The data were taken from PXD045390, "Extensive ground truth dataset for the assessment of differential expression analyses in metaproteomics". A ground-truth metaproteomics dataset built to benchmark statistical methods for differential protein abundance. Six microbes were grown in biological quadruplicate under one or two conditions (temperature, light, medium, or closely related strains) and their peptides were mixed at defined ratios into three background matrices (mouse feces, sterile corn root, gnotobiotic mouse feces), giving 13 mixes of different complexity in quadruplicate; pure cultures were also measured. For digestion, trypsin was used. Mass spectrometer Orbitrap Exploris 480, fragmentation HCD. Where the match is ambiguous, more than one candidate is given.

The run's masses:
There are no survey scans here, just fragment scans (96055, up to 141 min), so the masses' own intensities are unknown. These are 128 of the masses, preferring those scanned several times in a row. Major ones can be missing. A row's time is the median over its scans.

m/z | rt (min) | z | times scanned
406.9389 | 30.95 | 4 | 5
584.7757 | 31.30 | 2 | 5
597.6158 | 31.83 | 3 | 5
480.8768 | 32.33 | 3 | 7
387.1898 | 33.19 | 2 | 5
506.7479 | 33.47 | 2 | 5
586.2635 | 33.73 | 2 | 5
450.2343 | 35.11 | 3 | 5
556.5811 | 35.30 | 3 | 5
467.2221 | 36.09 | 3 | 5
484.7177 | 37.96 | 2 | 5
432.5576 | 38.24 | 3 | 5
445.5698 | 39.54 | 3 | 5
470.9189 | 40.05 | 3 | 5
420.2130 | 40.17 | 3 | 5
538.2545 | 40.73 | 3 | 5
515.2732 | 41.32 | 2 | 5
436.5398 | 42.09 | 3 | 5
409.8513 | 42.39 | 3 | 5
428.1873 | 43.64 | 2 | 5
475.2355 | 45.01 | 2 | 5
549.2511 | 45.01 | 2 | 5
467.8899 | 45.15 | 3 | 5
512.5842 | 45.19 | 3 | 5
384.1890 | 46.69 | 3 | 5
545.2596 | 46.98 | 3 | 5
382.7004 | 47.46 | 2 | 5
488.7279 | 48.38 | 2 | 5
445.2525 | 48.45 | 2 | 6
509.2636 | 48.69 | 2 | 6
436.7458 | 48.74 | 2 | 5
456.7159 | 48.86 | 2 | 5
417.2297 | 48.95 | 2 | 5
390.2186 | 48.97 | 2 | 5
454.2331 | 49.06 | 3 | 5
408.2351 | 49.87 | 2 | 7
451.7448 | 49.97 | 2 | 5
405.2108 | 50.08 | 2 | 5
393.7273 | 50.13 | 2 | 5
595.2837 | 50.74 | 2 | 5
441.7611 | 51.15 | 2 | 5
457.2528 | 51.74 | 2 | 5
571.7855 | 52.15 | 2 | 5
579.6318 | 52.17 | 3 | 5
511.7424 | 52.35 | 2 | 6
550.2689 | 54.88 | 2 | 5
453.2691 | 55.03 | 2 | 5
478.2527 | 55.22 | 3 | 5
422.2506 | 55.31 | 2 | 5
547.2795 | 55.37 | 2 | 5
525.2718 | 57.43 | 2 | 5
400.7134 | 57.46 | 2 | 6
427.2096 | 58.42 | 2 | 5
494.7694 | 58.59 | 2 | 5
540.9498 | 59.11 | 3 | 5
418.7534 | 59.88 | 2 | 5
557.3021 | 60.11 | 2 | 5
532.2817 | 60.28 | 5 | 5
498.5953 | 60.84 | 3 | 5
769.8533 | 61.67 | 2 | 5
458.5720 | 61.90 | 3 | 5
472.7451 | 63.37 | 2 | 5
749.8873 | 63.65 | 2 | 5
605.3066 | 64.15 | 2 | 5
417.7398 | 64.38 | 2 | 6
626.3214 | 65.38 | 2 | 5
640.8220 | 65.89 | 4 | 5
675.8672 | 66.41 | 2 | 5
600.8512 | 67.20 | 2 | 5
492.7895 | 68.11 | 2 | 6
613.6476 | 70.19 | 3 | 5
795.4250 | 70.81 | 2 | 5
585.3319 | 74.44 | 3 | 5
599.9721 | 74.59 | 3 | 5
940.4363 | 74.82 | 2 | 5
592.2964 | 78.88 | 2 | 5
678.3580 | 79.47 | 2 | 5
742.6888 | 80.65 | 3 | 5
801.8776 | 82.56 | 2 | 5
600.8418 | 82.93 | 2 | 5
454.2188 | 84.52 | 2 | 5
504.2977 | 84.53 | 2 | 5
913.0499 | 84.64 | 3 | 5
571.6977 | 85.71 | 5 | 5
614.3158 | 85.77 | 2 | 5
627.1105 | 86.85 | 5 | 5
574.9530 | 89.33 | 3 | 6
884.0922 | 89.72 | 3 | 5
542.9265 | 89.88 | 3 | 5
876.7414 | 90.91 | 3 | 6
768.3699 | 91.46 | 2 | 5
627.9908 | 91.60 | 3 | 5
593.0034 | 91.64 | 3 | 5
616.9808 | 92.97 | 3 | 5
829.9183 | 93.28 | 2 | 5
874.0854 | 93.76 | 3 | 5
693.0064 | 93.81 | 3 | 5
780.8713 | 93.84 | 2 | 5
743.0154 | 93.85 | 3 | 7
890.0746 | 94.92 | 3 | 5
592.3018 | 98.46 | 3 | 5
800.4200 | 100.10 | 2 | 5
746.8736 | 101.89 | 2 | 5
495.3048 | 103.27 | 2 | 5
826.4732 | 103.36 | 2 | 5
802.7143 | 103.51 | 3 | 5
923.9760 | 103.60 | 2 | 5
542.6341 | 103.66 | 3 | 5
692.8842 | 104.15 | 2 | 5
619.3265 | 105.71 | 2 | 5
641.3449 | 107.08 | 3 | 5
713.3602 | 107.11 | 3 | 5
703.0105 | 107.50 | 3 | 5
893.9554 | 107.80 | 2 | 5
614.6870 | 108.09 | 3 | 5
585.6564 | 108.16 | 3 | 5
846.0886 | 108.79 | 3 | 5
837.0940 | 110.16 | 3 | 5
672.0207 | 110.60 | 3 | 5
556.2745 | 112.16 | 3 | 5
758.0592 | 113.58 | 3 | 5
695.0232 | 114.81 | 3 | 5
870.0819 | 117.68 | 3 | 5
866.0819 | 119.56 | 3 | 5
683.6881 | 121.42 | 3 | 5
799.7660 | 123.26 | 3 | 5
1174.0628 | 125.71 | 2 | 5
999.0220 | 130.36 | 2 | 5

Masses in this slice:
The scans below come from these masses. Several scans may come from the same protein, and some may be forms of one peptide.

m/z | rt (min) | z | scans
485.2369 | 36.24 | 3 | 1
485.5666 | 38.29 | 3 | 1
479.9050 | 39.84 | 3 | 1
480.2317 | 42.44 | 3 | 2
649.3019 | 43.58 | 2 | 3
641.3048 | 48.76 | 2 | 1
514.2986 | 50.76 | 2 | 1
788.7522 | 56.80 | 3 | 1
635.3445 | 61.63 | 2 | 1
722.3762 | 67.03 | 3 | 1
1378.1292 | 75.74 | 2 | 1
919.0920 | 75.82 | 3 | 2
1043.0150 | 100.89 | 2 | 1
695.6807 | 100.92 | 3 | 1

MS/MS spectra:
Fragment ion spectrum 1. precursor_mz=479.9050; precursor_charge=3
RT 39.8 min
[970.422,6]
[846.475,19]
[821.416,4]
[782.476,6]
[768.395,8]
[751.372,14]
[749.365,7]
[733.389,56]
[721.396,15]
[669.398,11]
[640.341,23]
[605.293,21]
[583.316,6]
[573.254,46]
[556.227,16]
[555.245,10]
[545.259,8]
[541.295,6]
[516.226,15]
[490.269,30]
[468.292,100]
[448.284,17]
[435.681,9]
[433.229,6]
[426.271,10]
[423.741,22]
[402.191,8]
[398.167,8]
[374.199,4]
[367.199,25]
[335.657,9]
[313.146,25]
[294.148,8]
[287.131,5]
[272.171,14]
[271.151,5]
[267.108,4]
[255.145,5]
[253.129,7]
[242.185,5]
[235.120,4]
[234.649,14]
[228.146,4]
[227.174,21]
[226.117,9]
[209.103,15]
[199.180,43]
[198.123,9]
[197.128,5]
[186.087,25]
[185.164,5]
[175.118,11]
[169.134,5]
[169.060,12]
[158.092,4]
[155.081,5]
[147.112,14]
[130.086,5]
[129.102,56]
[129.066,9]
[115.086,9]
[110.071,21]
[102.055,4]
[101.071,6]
Peptide: RNMNGPQGDPVPR
Conf.: confident
Not ruled out: none in contention
Source protein: Peptidase (RL2052, Q1MHL9, Rhizobium johnstonii)
Labelled peaks: imm. Q 101.071 | y1-NH3 158.092 | y1 175.118 | y4^2 234.649 | y2-NH3 255.145 | b2 271.151 | y2 272.171 | b5^2 287.131 | b6^2 335.657 | a3 374.199 | internal PQGD 398.167 | b3 402.191 | y8^2 433.229 | y4 468.292 | b4 516.226 | a5 545.259 | b5-H2O 555.245 | b5-NH3 556.227 | b5 573.254 | y5 583.316 | y6 640.341 | y7-NH3 751.372 | y7 768.395 | b9 970.422

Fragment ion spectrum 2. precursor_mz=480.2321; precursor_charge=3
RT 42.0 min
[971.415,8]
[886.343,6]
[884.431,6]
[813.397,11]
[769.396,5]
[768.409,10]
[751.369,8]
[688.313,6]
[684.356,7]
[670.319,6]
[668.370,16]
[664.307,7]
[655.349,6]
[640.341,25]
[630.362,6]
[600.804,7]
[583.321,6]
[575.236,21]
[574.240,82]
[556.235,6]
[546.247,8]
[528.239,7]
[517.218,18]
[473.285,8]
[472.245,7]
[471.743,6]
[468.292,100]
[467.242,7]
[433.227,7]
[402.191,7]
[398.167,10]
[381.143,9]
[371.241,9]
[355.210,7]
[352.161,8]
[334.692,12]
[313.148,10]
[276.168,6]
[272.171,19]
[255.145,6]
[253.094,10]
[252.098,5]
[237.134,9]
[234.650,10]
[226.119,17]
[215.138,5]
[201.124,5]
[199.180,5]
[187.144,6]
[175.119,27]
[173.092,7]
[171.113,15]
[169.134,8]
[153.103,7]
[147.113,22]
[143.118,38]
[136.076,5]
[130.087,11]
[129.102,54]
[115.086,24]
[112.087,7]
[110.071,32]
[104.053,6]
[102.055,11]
Against scan 1, the neutral mass is about 0.98 Da heavier. The peaks in common include scan 1's b3, y1, y2, y4, y4^2, y5, y6 and y8^2. Moved by the same mass: scan 1's b4 to 517.218, b5 to 574.240.
Peptide: RNMN[Deamidated]GPQGDPVPR
Conf.: confident
Not ruled out: none in contention
Source protein: Peptidase (RL2052, Q1MHL9, Rhizobium johnstonii)
Labelled peaks: imm. M 104.053 | imm. R-NH3 112.087 | y1 175.119 | internal PQ 226.119 | y4^2 234.650 | y2-NH3 255.145 | y2 272.171 | y3 371.241 | internal N[Deamidated]GPQ 398.167 | b3 402.191 | y8^2 433.227 | y4 468.292 | b4 517.218 | a5 546.247 | b5-H2O 556.235 | b5 574.240 | y5 583.321 | y6 640.341 | y7-NH3 751.369

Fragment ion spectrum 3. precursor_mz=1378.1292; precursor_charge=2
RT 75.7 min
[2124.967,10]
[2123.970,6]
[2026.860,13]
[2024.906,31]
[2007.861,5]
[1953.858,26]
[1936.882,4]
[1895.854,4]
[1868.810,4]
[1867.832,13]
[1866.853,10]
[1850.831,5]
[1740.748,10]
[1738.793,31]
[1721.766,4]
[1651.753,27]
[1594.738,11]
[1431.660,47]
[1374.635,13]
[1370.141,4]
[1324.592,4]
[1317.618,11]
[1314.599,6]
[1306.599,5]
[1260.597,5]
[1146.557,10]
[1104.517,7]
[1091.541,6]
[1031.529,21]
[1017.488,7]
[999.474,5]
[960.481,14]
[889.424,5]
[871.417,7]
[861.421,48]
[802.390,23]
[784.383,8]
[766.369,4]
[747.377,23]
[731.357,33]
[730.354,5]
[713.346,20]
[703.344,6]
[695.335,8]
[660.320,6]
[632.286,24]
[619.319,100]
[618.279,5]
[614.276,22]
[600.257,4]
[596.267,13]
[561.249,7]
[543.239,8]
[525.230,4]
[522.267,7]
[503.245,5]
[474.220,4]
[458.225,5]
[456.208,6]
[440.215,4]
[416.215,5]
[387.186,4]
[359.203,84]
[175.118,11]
Peptide: ADLSSSAVASQSGYGGGNDAVNQPYPSR
Conf.: confident
Not ruled out: none in contention
Source protein: Peptidase (RL2052, Q1MHL9, Rhizobium johnstonii)
Labelled peaks: y1 175.118 | y3 359.203 | b4 387.186 | b5-H2O 456.208 | b5 474.220 | y4 522.267 | b6-H2O 543.239 | b6 561.249 | b7-H2O 614.276 | y5 619.319 | b7 632.286 | b8-H2O 713.346 | y6-NH3 730.354 | b8 731.357 | y6 747.377 | b9-H2O 784.383 | b9 802.390 | y7 861.421 | b10-H2O 871.417 | b10 889.424 | y8 960.481 | b11-H2O 999.474 | b11 1017.488 | y9 1031.529 | b12 1104.517 | y10 1146.557 | y11 1260.597 | b14-H2O 1306.599 | y12 1317.618 | b14 1324.592 | y13 1374.635 | y14 1431.660 | y15 1594.738 | y16 1651.753 | y17-NH3 1721.766 | y17 1738.793 | y18 1866.853 | y19 1953.858 | y20-NH3 2007.861 | y20 2024.906 | y21 2123.970 | y21 13C 2124.967

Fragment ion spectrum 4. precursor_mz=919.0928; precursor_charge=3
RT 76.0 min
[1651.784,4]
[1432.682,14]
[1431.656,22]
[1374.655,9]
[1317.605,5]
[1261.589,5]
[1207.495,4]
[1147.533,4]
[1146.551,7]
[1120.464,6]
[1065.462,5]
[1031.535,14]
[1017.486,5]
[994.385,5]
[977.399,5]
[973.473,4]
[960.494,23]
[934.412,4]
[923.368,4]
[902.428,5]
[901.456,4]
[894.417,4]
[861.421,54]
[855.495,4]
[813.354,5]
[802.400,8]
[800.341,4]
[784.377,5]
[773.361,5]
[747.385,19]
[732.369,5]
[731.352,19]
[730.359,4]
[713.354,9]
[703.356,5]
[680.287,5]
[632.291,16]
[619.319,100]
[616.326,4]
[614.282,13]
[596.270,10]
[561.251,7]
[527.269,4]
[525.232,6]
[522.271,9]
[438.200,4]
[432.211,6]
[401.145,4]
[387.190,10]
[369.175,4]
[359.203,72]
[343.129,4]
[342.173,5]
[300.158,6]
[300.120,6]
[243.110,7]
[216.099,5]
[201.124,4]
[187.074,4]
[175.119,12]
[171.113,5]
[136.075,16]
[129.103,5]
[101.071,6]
Same neutral mass as scan 3, in a different charge state and at about the same time. Recurring here: that scan's y6, y7, y8, y9, y10, y12, y13 and y14.
Peptide: ADLSSSAVASQSGYGGGNDAVNQPYPSR
Conf.: confident
Not ruled out: none in contention
Source protein: Peptidase (RL2052, Q1MHL9, Rhizobium johnstonii)
Labelled peaks: imm. Q 101.071 | imm. Y 136.075 | internal AV 171.113 | y1 175.119 | b2 187.074 | internal LS 201.124 | internal SQ 216.099 | internal NQ 243.110 | b3 300.158 | y3-NH3 342.173 | y3 359.203 | b4-H2O 369.175 | b4 387.190 | y4 522.271 | b6 561.251 | b7-H2O 614.282 | y5 619.319 | b7 632.291 | b8-H2O 713.354 | y6-NH3 730.359 | b8 731.352 | y6 747.385 | b9-H2O 784.377 | b9 802.400 | y7 861.421 | y8 960.494 | b11 1017.486 | y9 1031.535 | y10 1146.551 | y12 1317.605 | y13 1374.655 | y14 1431.656

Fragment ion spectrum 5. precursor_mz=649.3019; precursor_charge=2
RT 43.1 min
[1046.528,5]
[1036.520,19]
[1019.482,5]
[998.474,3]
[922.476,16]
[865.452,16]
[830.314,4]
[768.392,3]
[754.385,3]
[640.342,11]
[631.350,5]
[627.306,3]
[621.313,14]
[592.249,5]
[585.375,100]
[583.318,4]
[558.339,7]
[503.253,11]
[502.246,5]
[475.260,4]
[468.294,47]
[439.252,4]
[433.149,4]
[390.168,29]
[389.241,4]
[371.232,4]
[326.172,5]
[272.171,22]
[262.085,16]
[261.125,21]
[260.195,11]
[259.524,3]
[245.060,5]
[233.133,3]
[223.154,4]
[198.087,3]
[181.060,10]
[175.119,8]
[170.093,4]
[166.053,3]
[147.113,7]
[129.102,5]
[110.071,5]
Against scan 1, the neutral mass is about 140.10 Da lighter. Recurring here: that scan's y1, y2, y4, y5, y6 and y7. Moved by the same mass: that scan's b3 to 262.085 (b2 here), b5 to 433.149 (b4 here), b9 to 830.314 (b8 here).
Peptide: NM[Oxidation]NGPQGDPVPR
Conf.: confident
Not ruled out: none in contention
Source protein: Peptidase (RL2052, Q1MHL9, Rhizobium johnstonii)
Labelled peaks: y1 175.119 | b2-CH4SO 198.087 | b2-NH3 245.060 | b2 262.085 | y2 272.171 | b4 433.149 | y4 468.294 | y5 583.318 | y6 640.342 | y7 768.392 | b8 830.314 | y8 865.452 | y9 922.476 | y10-NH3 1019.482 | y10 1036.520

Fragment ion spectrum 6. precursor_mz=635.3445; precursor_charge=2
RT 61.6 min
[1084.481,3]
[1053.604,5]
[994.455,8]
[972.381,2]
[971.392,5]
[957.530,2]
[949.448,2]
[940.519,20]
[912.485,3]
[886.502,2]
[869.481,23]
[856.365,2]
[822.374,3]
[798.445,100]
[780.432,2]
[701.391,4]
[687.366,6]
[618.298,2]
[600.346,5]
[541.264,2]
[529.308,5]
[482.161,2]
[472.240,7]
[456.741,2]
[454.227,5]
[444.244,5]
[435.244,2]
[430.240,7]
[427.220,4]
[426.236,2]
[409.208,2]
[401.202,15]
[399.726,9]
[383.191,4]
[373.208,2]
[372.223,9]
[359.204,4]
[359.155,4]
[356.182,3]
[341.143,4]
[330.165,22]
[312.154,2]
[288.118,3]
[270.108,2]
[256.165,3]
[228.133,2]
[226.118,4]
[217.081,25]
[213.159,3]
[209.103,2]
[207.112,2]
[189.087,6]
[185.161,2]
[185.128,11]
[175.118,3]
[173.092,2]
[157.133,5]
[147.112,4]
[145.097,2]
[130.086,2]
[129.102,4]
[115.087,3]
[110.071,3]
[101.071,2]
Peptide: SELAAPTAVAPSR
Conf.: confident
Not ruled out: none in contention
Source protein: Peptidase (RL2052, Q1MHL9, Rhizobium johnstonii)
Labelled peaks: internal TA-CO 145.097 | internal LA-CO 157.133 | internal TA 173.092 | y1 175.118 | internal LA 185.128 | a2 189.087 | b2 217.081 | internal LAA 256.165 | b3-H2O 312.154 | b3 330.165 | y3 359.204 | a4 373.208 | b4-H2O 383.191 | y8^2 399.726 | b4 401.202 | y9-H2O^2 426.236 | y4 430.240 | y9^2 435.244 | a5 444.244 | b5-H2O 454.227 | b5 472.240 | y5 529.308 | y6 600.346 | y7 701.391 | y8-H2O 780.432 | y8 798.445 | y9 869.481 | y10 940.519 | y11 1053.604

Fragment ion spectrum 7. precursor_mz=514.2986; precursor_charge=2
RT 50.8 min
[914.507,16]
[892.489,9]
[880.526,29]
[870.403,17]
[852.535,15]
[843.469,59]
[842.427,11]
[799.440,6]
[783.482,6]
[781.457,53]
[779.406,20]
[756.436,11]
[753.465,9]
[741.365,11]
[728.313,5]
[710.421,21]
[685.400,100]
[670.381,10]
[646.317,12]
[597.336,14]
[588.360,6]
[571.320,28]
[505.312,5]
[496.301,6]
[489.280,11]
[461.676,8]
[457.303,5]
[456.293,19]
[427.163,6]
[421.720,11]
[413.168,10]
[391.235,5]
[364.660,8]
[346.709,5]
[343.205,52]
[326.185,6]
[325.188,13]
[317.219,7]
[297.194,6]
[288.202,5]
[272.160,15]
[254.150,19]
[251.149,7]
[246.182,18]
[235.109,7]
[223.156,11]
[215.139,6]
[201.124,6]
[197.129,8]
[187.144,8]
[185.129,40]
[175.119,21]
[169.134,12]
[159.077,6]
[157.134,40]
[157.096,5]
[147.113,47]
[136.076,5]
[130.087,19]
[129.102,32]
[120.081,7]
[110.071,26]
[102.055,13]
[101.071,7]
Peptide: LASAPVSVQR
Conf.: confident
Not ruled out: none in contention
Source protein: Peptidase (RL2052, Q1MHL9, Rhizobium johnstonii)
Labelled peaks: imm. Q 101.071 | a2 157.134 | internal AS 159.077 | internal PV-CO 169.134 | y1 175.119 | b2 185.129 | internal PV 197.129 | b3-H2O 254.150 | b3 272.160 | b4-H2O 325.188 | y6^2 343.205 | y4 489.280 | y5-NH3 571.320 | y6 685.400 | y7 756.436 | y8 843.469 | y9 914.507
Further peaks fit a co-eluting peptide: RLPETLAVK (2+), giving y1 147.113 | y2 246.182 | y3 317.219 | b5 597.336 | b6 710.421 | b7 781.457 | b8 880.526

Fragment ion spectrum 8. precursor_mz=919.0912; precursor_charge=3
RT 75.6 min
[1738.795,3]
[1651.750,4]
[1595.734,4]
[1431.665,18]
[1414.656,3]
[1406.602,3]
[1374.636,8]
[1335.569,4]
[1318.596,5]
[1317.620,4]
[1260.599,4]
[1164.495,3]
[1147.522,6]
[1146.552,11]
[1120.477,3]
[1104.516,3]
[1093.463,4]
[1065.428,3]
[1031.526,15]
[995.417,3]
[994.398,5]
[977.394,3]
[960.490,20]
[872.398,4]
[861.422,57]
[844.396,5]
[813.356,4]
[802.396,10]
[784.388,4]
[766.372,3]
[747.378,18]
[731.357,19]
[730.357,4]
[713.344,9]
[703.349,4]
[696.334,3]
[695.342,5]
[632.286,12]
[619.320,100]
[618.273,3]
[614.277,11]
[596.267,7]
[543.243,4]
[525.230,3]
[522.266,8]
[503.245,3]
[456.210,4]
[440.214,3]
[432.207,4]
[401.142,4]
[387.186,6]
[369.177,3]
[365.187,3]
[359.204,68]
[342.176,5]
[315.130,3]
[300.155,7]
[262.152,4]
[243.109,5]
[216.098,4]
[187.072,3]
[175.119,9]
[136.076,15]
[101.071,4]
Same precursor as scan 4 and at about the same time. Recurring here: scan 4's y6, y7, y8, y9, y10, y12, y13 and y14.
Peptide: ADLSSSAVASQSGYGGGNDAVNQPYPSR
Conf.: confident
Not ruled out: none in contention
Source protein: Peptidase (RL2052, Q1MHL9, Rhizobium johnstonii)
Labelled peaks: imm. Q 101.071 | imm. Y 136.076 | y1 175.119 | b2 187.072 | internal SQ 216.098 | internal NQ 243.109 | y2 262.152 | b3 300.155 | y3-NH3 342.176 | y3 359.204 | y6-H2O^2 365.187 | b4-H2O 369.177 | b4 387.186 | b5-H2O 456.210 | y4 522.266 | b6-H2O 543.243 | b7-H2O 614.277 | y5 619.320 | b7 632.286 | b8-H2O 713.344 | y6-NH3 730.357 | b8 731.357 | y6 747.378 | b9-H2O 784.388 | b9 802.396 | y7-NH3 844.396 | y7 861.422 | y8 960.490 | y9 1031.526 | b12 1104.516 | y10 1146.552 | y11 1260.599 | y12 1317.620 | y13 1374.636 | y14 1431.665 | y16 1651.750 | y17 1738.795

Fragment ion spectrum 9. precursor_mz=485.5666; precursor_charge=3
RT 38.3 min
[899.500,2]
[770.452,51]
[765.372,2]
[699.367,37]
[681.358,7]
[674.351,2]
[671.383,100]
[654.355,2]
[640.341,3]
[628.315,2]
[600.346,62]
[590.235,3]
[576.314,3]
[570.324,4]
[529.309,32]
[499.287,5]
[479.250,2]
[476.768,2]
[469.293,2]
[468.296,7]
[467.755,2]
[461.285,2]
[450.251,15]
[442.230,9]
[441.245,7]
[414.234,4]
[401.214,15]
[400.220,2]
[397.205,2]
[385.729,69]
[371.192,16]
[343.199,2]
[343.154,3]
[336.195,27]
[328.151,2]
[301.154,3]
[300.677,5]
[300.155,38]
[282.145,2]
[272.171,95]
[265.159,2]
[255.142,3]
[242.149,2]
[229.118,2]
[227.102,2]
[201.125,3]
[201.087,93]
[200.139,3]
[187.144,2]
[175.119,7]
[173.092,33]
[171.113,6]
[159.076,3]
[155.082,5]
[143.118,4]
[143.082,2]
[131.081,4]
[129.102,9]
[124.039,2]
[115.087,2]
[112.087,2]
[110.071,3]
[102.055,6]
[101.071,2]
Peptide: none found

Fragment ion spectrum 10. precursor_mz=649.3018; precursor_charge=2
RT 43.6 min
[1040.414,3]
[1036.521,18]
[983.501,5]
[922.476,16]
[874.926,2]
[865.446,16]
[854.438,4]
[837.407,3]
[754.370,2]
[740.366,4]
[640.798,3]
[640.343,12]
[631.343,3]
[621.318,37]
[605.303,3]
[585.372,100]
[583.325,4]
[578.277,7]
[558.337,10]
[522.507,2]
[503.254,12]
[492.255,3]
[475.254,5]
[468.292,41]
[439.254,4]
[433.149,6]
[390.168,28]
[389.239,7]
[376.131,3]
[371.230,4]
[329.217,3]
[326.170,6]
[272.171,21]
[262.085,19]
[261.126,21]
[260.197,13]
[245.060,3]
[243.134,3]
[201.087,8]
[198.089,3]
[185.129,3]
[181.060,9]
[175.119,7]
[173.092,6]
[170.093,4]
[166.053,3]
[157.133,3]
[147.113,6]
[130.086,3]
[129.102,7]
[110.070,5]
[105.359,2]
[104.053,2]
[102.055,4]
Same precursor as scan 5 and at about the same time. Shared peaks include that scan's y1, y2, y4, y5, y6, y8, y9 and y10.
Peptide: NM[Oxidation]NGPQGDPVPR
Conf.: confident
Not ruled out: none in contention
Source protein: Peptidase (RL2052, Q1MHL9, Rhizobium johnstonii)
Labelled peaks: imm. M 104.053 | y1 175.119 | b2-CH4SO 198.089 | b2-NH3 245.060 | b2 262.085 | y2 272.171 | b3 376.131 | b4 433.149 | y4 468.292 | y5 583.325 | y6 640.343 | precursor-NH3^2 640.798 | y8 865.446 | y9 922.476 | y10 1036.521

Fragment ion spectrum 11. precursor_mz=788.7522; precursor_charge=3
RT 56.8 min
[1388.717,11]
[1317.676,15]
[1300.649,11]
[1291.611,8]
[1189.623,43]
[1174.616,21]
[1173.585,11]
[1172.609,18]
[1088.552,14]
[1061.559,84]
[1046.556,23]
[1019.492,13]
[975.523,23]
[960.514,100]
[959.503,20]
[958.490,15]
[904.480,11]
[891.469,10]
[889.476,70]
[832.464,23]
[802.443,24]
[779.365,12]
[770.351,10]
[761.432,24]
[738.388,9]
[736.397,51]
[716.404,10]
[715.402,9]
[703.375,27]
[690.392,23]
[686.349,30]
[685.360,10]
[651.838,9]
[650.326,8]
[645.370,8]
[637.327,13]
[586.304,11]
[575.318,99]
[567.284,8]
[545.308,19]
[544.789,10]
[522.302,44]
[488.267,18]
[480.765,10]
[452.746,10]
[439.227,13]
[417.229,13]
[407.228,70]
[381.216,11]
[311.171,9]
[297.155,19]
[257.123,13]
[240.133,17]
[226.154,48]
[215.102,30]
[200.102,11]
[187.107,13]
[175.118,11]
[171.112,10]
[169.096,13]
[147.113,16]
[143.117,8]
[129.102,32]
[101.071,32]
Peptide: VDPKPAQPAAAQQTASVQPAPYK as its M+1 isotope
Conf.: probable
Not ruled out: none in contention
Source protein: Peptidase (RL2052, Q1MHL9, Rhizobium johnstonii)
Labelled peaks: imm. Q 101.071 | y1-H2O 129.102 | y1 147.113 | internal PA 169.096 | a2 187.107 | internal AQ 200.102 | b2 215.102 | internal PK 226.154 | internal PAA 240.133 | internal QQ 257.123 | internal PAQ 297.155 | internal PAAA 311.171 | y3 407.228 | b8^2 417.229 | internal PAAAQ 439.227 | b9^2 452.746 | y9^2 480.765 | b10^2 488.267 | internal PKPAQ 522.302 | internal PAAAQQ 567.284 | y5 575.318 | y11-H2O^2 586.304 | b13^2 651.838 | y6-NH3 686.349 | y6 703.375 | b7 736.397 | y7 802.443 | y8 889.476 | b9 904.480 | b10-NH3 958.490 | y9 960.514 | b10 975.523 | b11 1046.556 | y10 1061.559 | b12 1174.616 | y11 1189.623 | y12-NH3 1300.649 | y12 1317.676 | y13 1388.717

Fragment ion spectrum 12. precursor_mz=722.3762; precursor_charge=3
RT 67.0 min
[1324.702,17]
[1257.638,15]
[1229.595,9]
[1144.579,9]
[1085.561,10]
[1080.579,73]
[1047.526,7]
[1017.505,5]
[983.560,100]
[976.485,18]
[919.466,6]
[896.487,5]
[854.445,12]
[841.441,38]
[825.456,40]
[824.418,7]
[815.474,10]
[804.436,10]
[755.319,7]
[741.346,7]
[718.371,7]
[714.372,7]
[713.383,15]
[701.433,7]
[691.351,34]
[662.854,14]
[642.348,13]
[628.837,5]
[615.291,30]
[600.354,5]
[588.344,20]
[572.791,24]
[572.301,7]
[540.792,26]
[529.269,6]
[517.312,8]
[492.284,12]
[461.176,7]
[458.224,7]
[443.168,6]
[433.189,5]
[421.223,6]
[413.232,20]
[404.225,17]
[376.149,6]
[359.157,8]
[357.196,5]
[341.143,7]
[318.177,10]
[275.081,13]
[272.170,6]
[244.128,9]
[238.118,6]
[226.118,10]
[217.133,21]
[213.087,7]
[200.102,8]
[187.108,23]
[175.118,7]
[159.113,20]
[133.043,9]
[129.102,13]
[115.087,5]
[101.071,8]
Peptide: DKDVALAQPFPSAPQAEKPR
Conf.: probable
Not ruled out: none in contention
Source protein: Peptidase (RL2052, Q1MHL9, Rhizobium johnstonii)
Labelled peaks: imm. Q 101.071 | y1 175.118 | internal AQ 200.102 | b2-H2O 226.118 | b2 244.128 | y2 272.170 | b3-H2O 341.143 | b7^2 357.196 | b3 359.157 | y7-H2O^2 404.225 | y7^2 413.232 | b8^2 421.223 | b4 458.224 | y10^2 540.792 | y5 600.354 | b6 642.348 | y12^2 662.854 | b7 713.383 | y13-NH3^2 718.371 | b8-NH3 824.418 | y7 825.456 | b8 841.441 | y8 896.487 | y10 1080.579 | b10 1085.561 | y12 1324.702
Further peaks fit a co-eluting peptide: SVGGC[Carbamidomethyl]PANIAIGTAR (2+), giving b2 187.108 | y5 517.312 | y6 588.344 | y7 701.433 | y8 815.474 | y10 983.560 | y13 1257.638

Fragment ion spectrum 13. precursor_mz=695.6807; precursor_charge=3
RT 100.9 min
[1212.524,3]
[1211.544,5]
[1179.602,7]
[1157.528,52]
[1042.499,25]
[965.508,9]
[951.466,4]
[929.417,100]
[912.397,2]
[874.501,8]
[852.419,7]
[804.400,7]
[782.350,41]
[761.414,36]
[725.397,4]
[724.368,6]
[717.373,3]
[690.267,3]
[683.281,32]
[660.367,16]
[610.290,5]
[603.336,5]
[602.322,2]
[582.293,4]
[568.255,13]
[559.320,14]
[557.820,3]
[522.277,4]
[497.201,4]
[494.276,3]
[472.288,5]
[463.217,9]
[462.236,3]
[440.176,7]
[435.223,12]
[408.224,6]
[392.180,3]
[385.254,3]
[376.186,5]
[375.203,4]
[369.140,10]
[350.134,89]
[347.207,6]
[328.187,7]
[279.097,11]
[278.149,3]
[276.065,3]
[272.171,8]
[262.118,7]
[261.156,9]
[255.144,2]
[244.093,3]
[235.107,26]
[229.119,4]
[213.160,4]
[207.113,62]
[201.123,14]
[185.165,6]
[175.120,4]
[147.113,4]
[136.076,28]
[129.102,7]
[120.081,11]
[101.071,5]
Peptide: FGGLFSSSGQDQITTSSIPR
Conf.: confident
Not ruled out: none in contention
Source protein: Peptidase (RL2052, Q1MHL9, Rhizobium johnstonii)
Labelled peaks: imm. Q 101.071 | imm. F 120.081 | y1 175.120 | y2-NH3 255.144 | b3 262.118 | y2 272.171 | a4 347.207 | b4 375.203 | y3 385.254 | y4 472.288 | a5 494.276 | b5 522.277 | y5 559.320 | y6 660.367 | y7 761.414 | y8 874.501 | b12 1211.544
Further peaks fit a co-eluting peptide: AYDIFVDC[Carbamidomethyl]FNK (2+), giving y1 147.113 | b2 235.107 | y2 261.156 | b3 350.134 | y3 408.224 | b4 463.217 | y4 568.255 | b5 610.290 | y5 683.281 | y6 782.350 | y7 929.417 | y8 1042.499 | y9 1157.528

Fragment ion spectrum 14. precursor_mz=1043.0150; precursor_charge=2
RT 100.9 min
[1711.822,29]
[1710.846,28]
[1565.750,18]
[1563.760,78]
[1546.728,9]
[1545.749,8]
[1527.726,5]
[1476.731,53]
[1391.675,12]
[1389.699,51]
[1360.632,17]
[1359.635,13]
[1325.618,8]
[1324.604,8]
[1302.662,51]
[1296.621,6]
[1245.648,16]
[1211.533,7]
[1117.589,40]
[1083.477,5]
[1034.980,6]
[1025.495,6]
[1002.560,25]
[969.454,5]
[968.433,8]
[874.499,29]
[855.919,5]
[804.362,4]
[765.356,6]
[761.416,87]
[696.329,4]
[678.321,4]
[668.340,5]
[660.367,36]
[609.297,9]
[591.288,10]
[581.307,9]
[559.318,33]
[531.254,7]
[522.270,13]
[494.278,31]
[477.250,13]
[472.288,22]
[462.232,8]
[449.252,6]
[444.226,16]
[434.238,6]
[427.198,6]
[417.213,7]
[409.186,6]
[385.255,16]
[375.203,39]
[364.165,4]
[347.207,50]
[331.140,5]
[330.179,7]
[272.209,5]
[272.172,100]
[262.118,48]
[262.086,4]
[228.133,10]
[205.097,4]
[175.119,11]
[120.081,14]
The same neutral mass as scan 13, at another charge and at about the same time. The peaks in common include scan 13's y1, y2, y3, y4, y5, y6, y7 and y8.
Peptide: FGGLFSSSGQDQITTSSIPR
Conf.: confident
Not ruled out: none in contention
Source protein: Peptidase (RL2052, Q1MHL9, Rhizobium johnstonii)
Labelled peaks: imm. F 120.081 | y1 175.119 | b2 205.097 | internal GGL 228.133 | b3 262.118 | y2 272.172 | a4 347.207 | b4 375.203 | y3 385.255 | y4 472.288 | a5 494.278 | b5 522.270 | y5 559.318 | a6 581.307 | b6-H2O 591.288 | b6 609.297 | y6 660.367 | a7 668.340 | b7-H2O 678.321 | b7 696.329 | y7 761.416 | b8-H2O 765.356 | y16^2 855.919 | y8 874.499 | y9 1002.560 | b11 1083.477 | y10 1117.589 | b12 1211.533 | y11 1245.648 | a13 1296.621 | y12 1302.662 | b13 1324.604 | b13 13C 1325.618 | y13 1389.699 | y14 1476.731 | y15-H2O 1545.749 | y15-NH3 1546.728 | y15 1563.760 | y16 1710.846

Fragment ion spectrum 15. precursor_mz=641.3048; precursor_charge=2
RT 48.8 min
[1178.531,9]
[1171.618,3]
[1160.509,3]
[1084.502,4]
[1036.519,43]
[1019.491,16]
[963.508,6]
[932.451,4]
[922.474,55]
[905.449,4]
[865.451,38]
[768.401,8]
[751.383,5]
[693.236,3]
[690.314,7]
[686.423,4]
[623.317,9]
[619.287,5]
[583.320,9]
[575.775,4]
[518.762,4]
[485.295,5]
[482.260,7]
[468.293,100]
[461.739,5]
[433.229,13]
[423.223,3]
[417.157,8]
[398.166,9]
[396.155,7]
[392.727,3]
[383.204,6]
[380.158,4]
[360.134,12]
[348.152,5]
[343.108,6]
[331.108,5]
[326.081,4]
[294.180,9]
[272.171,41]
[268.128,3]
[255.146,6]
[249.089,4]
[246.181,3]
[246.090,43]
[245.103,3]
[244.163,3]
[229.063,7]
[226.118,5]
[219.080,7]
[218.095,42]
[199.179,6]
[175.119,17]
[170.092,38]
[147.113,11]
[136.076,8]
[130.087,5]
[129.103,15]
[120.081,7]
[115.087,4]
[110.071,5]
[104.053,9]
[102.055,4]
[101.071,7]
Relative to scan 10, the neutral mass is about 15.99 Da lighter. Recurring here: that scan's y1, y2, y4, y5, y8, y9 and y10. Moved by the same mass: scan 10's b2 to 246.090, b3 to 360.134, b4 to 417.157.
Peptide: NMNGPQGDPVPR
Conf.: confident
Not ruled out: none in contention
Source protein: Peptidase (RL2052, Q1MHL9, Rhizobium johnstonii)
Labelled peaks: imm. Q 101.071 | imm. M 104.053 | y1 175.119 | a2 218.095 | internal PQ 226.118 | b2-NH3 229.063 | b2 246.090 | y2-NH3 255.146 | y2 272.171 | internal PVP 294.180 | b3-NH3 343.108 | b3 360.134 | internal PQGD 398.166 | b4 417.157 | y8^2 433.229 | y9^2 461.739 | y4 468.293 | y10^2 518.762 | y5 583.320 | y6-NH3 623.317 | y7 768.401 | y8 865.451 | y9-NH3 905.449 | y9 922.474 | y10-NH3 1019.491 | y10 1036.519

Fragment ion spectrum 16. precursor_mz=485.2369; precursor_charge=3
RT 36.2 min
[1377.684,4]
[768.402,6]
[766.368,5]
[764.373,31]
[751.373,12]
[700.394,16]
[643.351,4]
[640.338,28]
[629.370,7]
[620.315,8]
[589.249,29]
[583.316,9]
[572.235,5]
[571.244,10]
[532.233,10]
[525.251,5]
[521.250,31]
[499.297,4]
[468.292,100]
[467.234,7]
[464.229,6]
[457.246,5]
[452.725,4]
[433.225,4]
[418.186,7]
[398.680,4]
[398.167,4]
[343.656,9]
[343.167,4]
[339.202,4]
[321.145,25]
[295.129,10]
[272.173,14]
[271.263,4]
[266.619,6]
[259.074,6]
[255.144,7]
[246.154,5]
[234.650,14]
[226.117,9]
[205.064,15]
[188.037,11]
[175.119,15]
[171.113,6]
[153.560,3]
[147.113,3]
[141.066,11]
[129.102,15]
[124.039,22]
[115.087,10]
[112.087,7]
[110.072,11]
Against scan 1, the neutral mass is about 16.00 Da heavier. Shared peaks include that scan's y1, y2, y4, y4^2, y5, y6, y7 and y8^2. Moved by the same mass, divided by the ion's charge: that scan's b3 to 418.186, b4 to 532.233, b5 to 589.249, b5^2 to 295.129, b6^2 to 343.656.
Peptide: RNM[Oxidation]NGPQGDPVPR
Conf.: confident
Not ruled out: none in contention
Source protein: Peptidase (RL2052, Q1MHL9, Rhizobium johnstonii)
Labelled peaks: imm. R-NH3 112.087 | y1 175.119 | internal PQ 226.117 | y4^2 234.650 | y2-NH3 255.144 | b4^2 266.619 | y2 272.173 | b5^2 295.129 | b6^2 343.656 | internal PQGD 398.167 | b7-H2O^2 398.680 | b3 418.186 | y8^2 433.225 | y4 468.292 | b5-CH4SO 525.251 | b4 532.233 | b5-H2O 571.244 | b5-NH3 572.235 | y5 583.316 | b5 589.249 | y6 640.338 | y7-NH3 751.373 | y7 768.402
Further peaks fit a co-eluting peptide: GM[Oxidation]GSVGAM[Oxidation]AR (2+), giving b2 205.064 | y2 246.154 | y4 464.229 | y5 521.250 | y6 620.315 | y8 764.373

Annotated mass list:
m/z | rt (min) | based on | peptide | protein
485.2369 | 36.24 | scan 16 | RNM[Oxidation]NGPQGDPVPR | Peptidase (Q1MHL9)
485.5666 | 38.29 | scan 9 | not assigned | -
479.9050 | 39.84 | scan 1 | RNMNGPQGDPVPR | Peptidase (Q1MHL9)
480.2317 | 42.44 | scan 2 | RNMN[Deamidated]GPQGDPVPR | Peptidase (Q1MHL9)
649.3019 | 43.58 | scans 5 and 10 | NM[Oxidation]NGPQGDPVPR | Peptidase (Q1MHL9)
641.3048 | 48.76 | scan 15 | NMNGPQGDPVPR | Peptidase (Q1MHL9)
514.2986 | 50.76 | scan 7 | LASAPVSVQR | Peptidase (Q1MHL9)
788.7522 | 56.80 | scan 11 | VDPKPAQPAAAQQTASVQPAPYK as its M+1 isotope | Peptidase (Q1MHL9)
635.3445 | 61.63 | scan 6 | SELAAPTAVAPSR | Peptidase (Q1MHL9)
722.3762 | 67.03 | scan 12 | DKDVALAQPFPSAPQAEKPR | Peptidase (Q1MHL9)
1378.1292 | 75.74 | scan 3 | ADLSSSAVASQSGYGGGNDAVNQPYPSR | Peptidase (Q1MHL9)
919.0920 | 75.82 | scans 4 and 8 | ADLSSSAVASQSGYGGGNDAVNQPYPSR | Peptidase (Q1MHL9)
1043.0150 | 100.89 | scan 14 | FGGLFSSSGQDQITTSSIPR | Peptidase (Q1MHL9)
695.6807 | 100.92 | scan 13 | FGGLFSSSGQDQITTSSIPR | Peptidase (Q1MHL9)

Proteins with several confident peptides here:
- Scans 1, 2, 3, 4, 5, 6, 7, 8, 10, 11, 12, 13, 14, 15 and 16: 8 peptides of Peptidase (RL2052, Q1MHL9, Rhizobium johnstonii). These scans cover residues 45-105, 120-142, 145-164 and 370-392 of its 542 residues.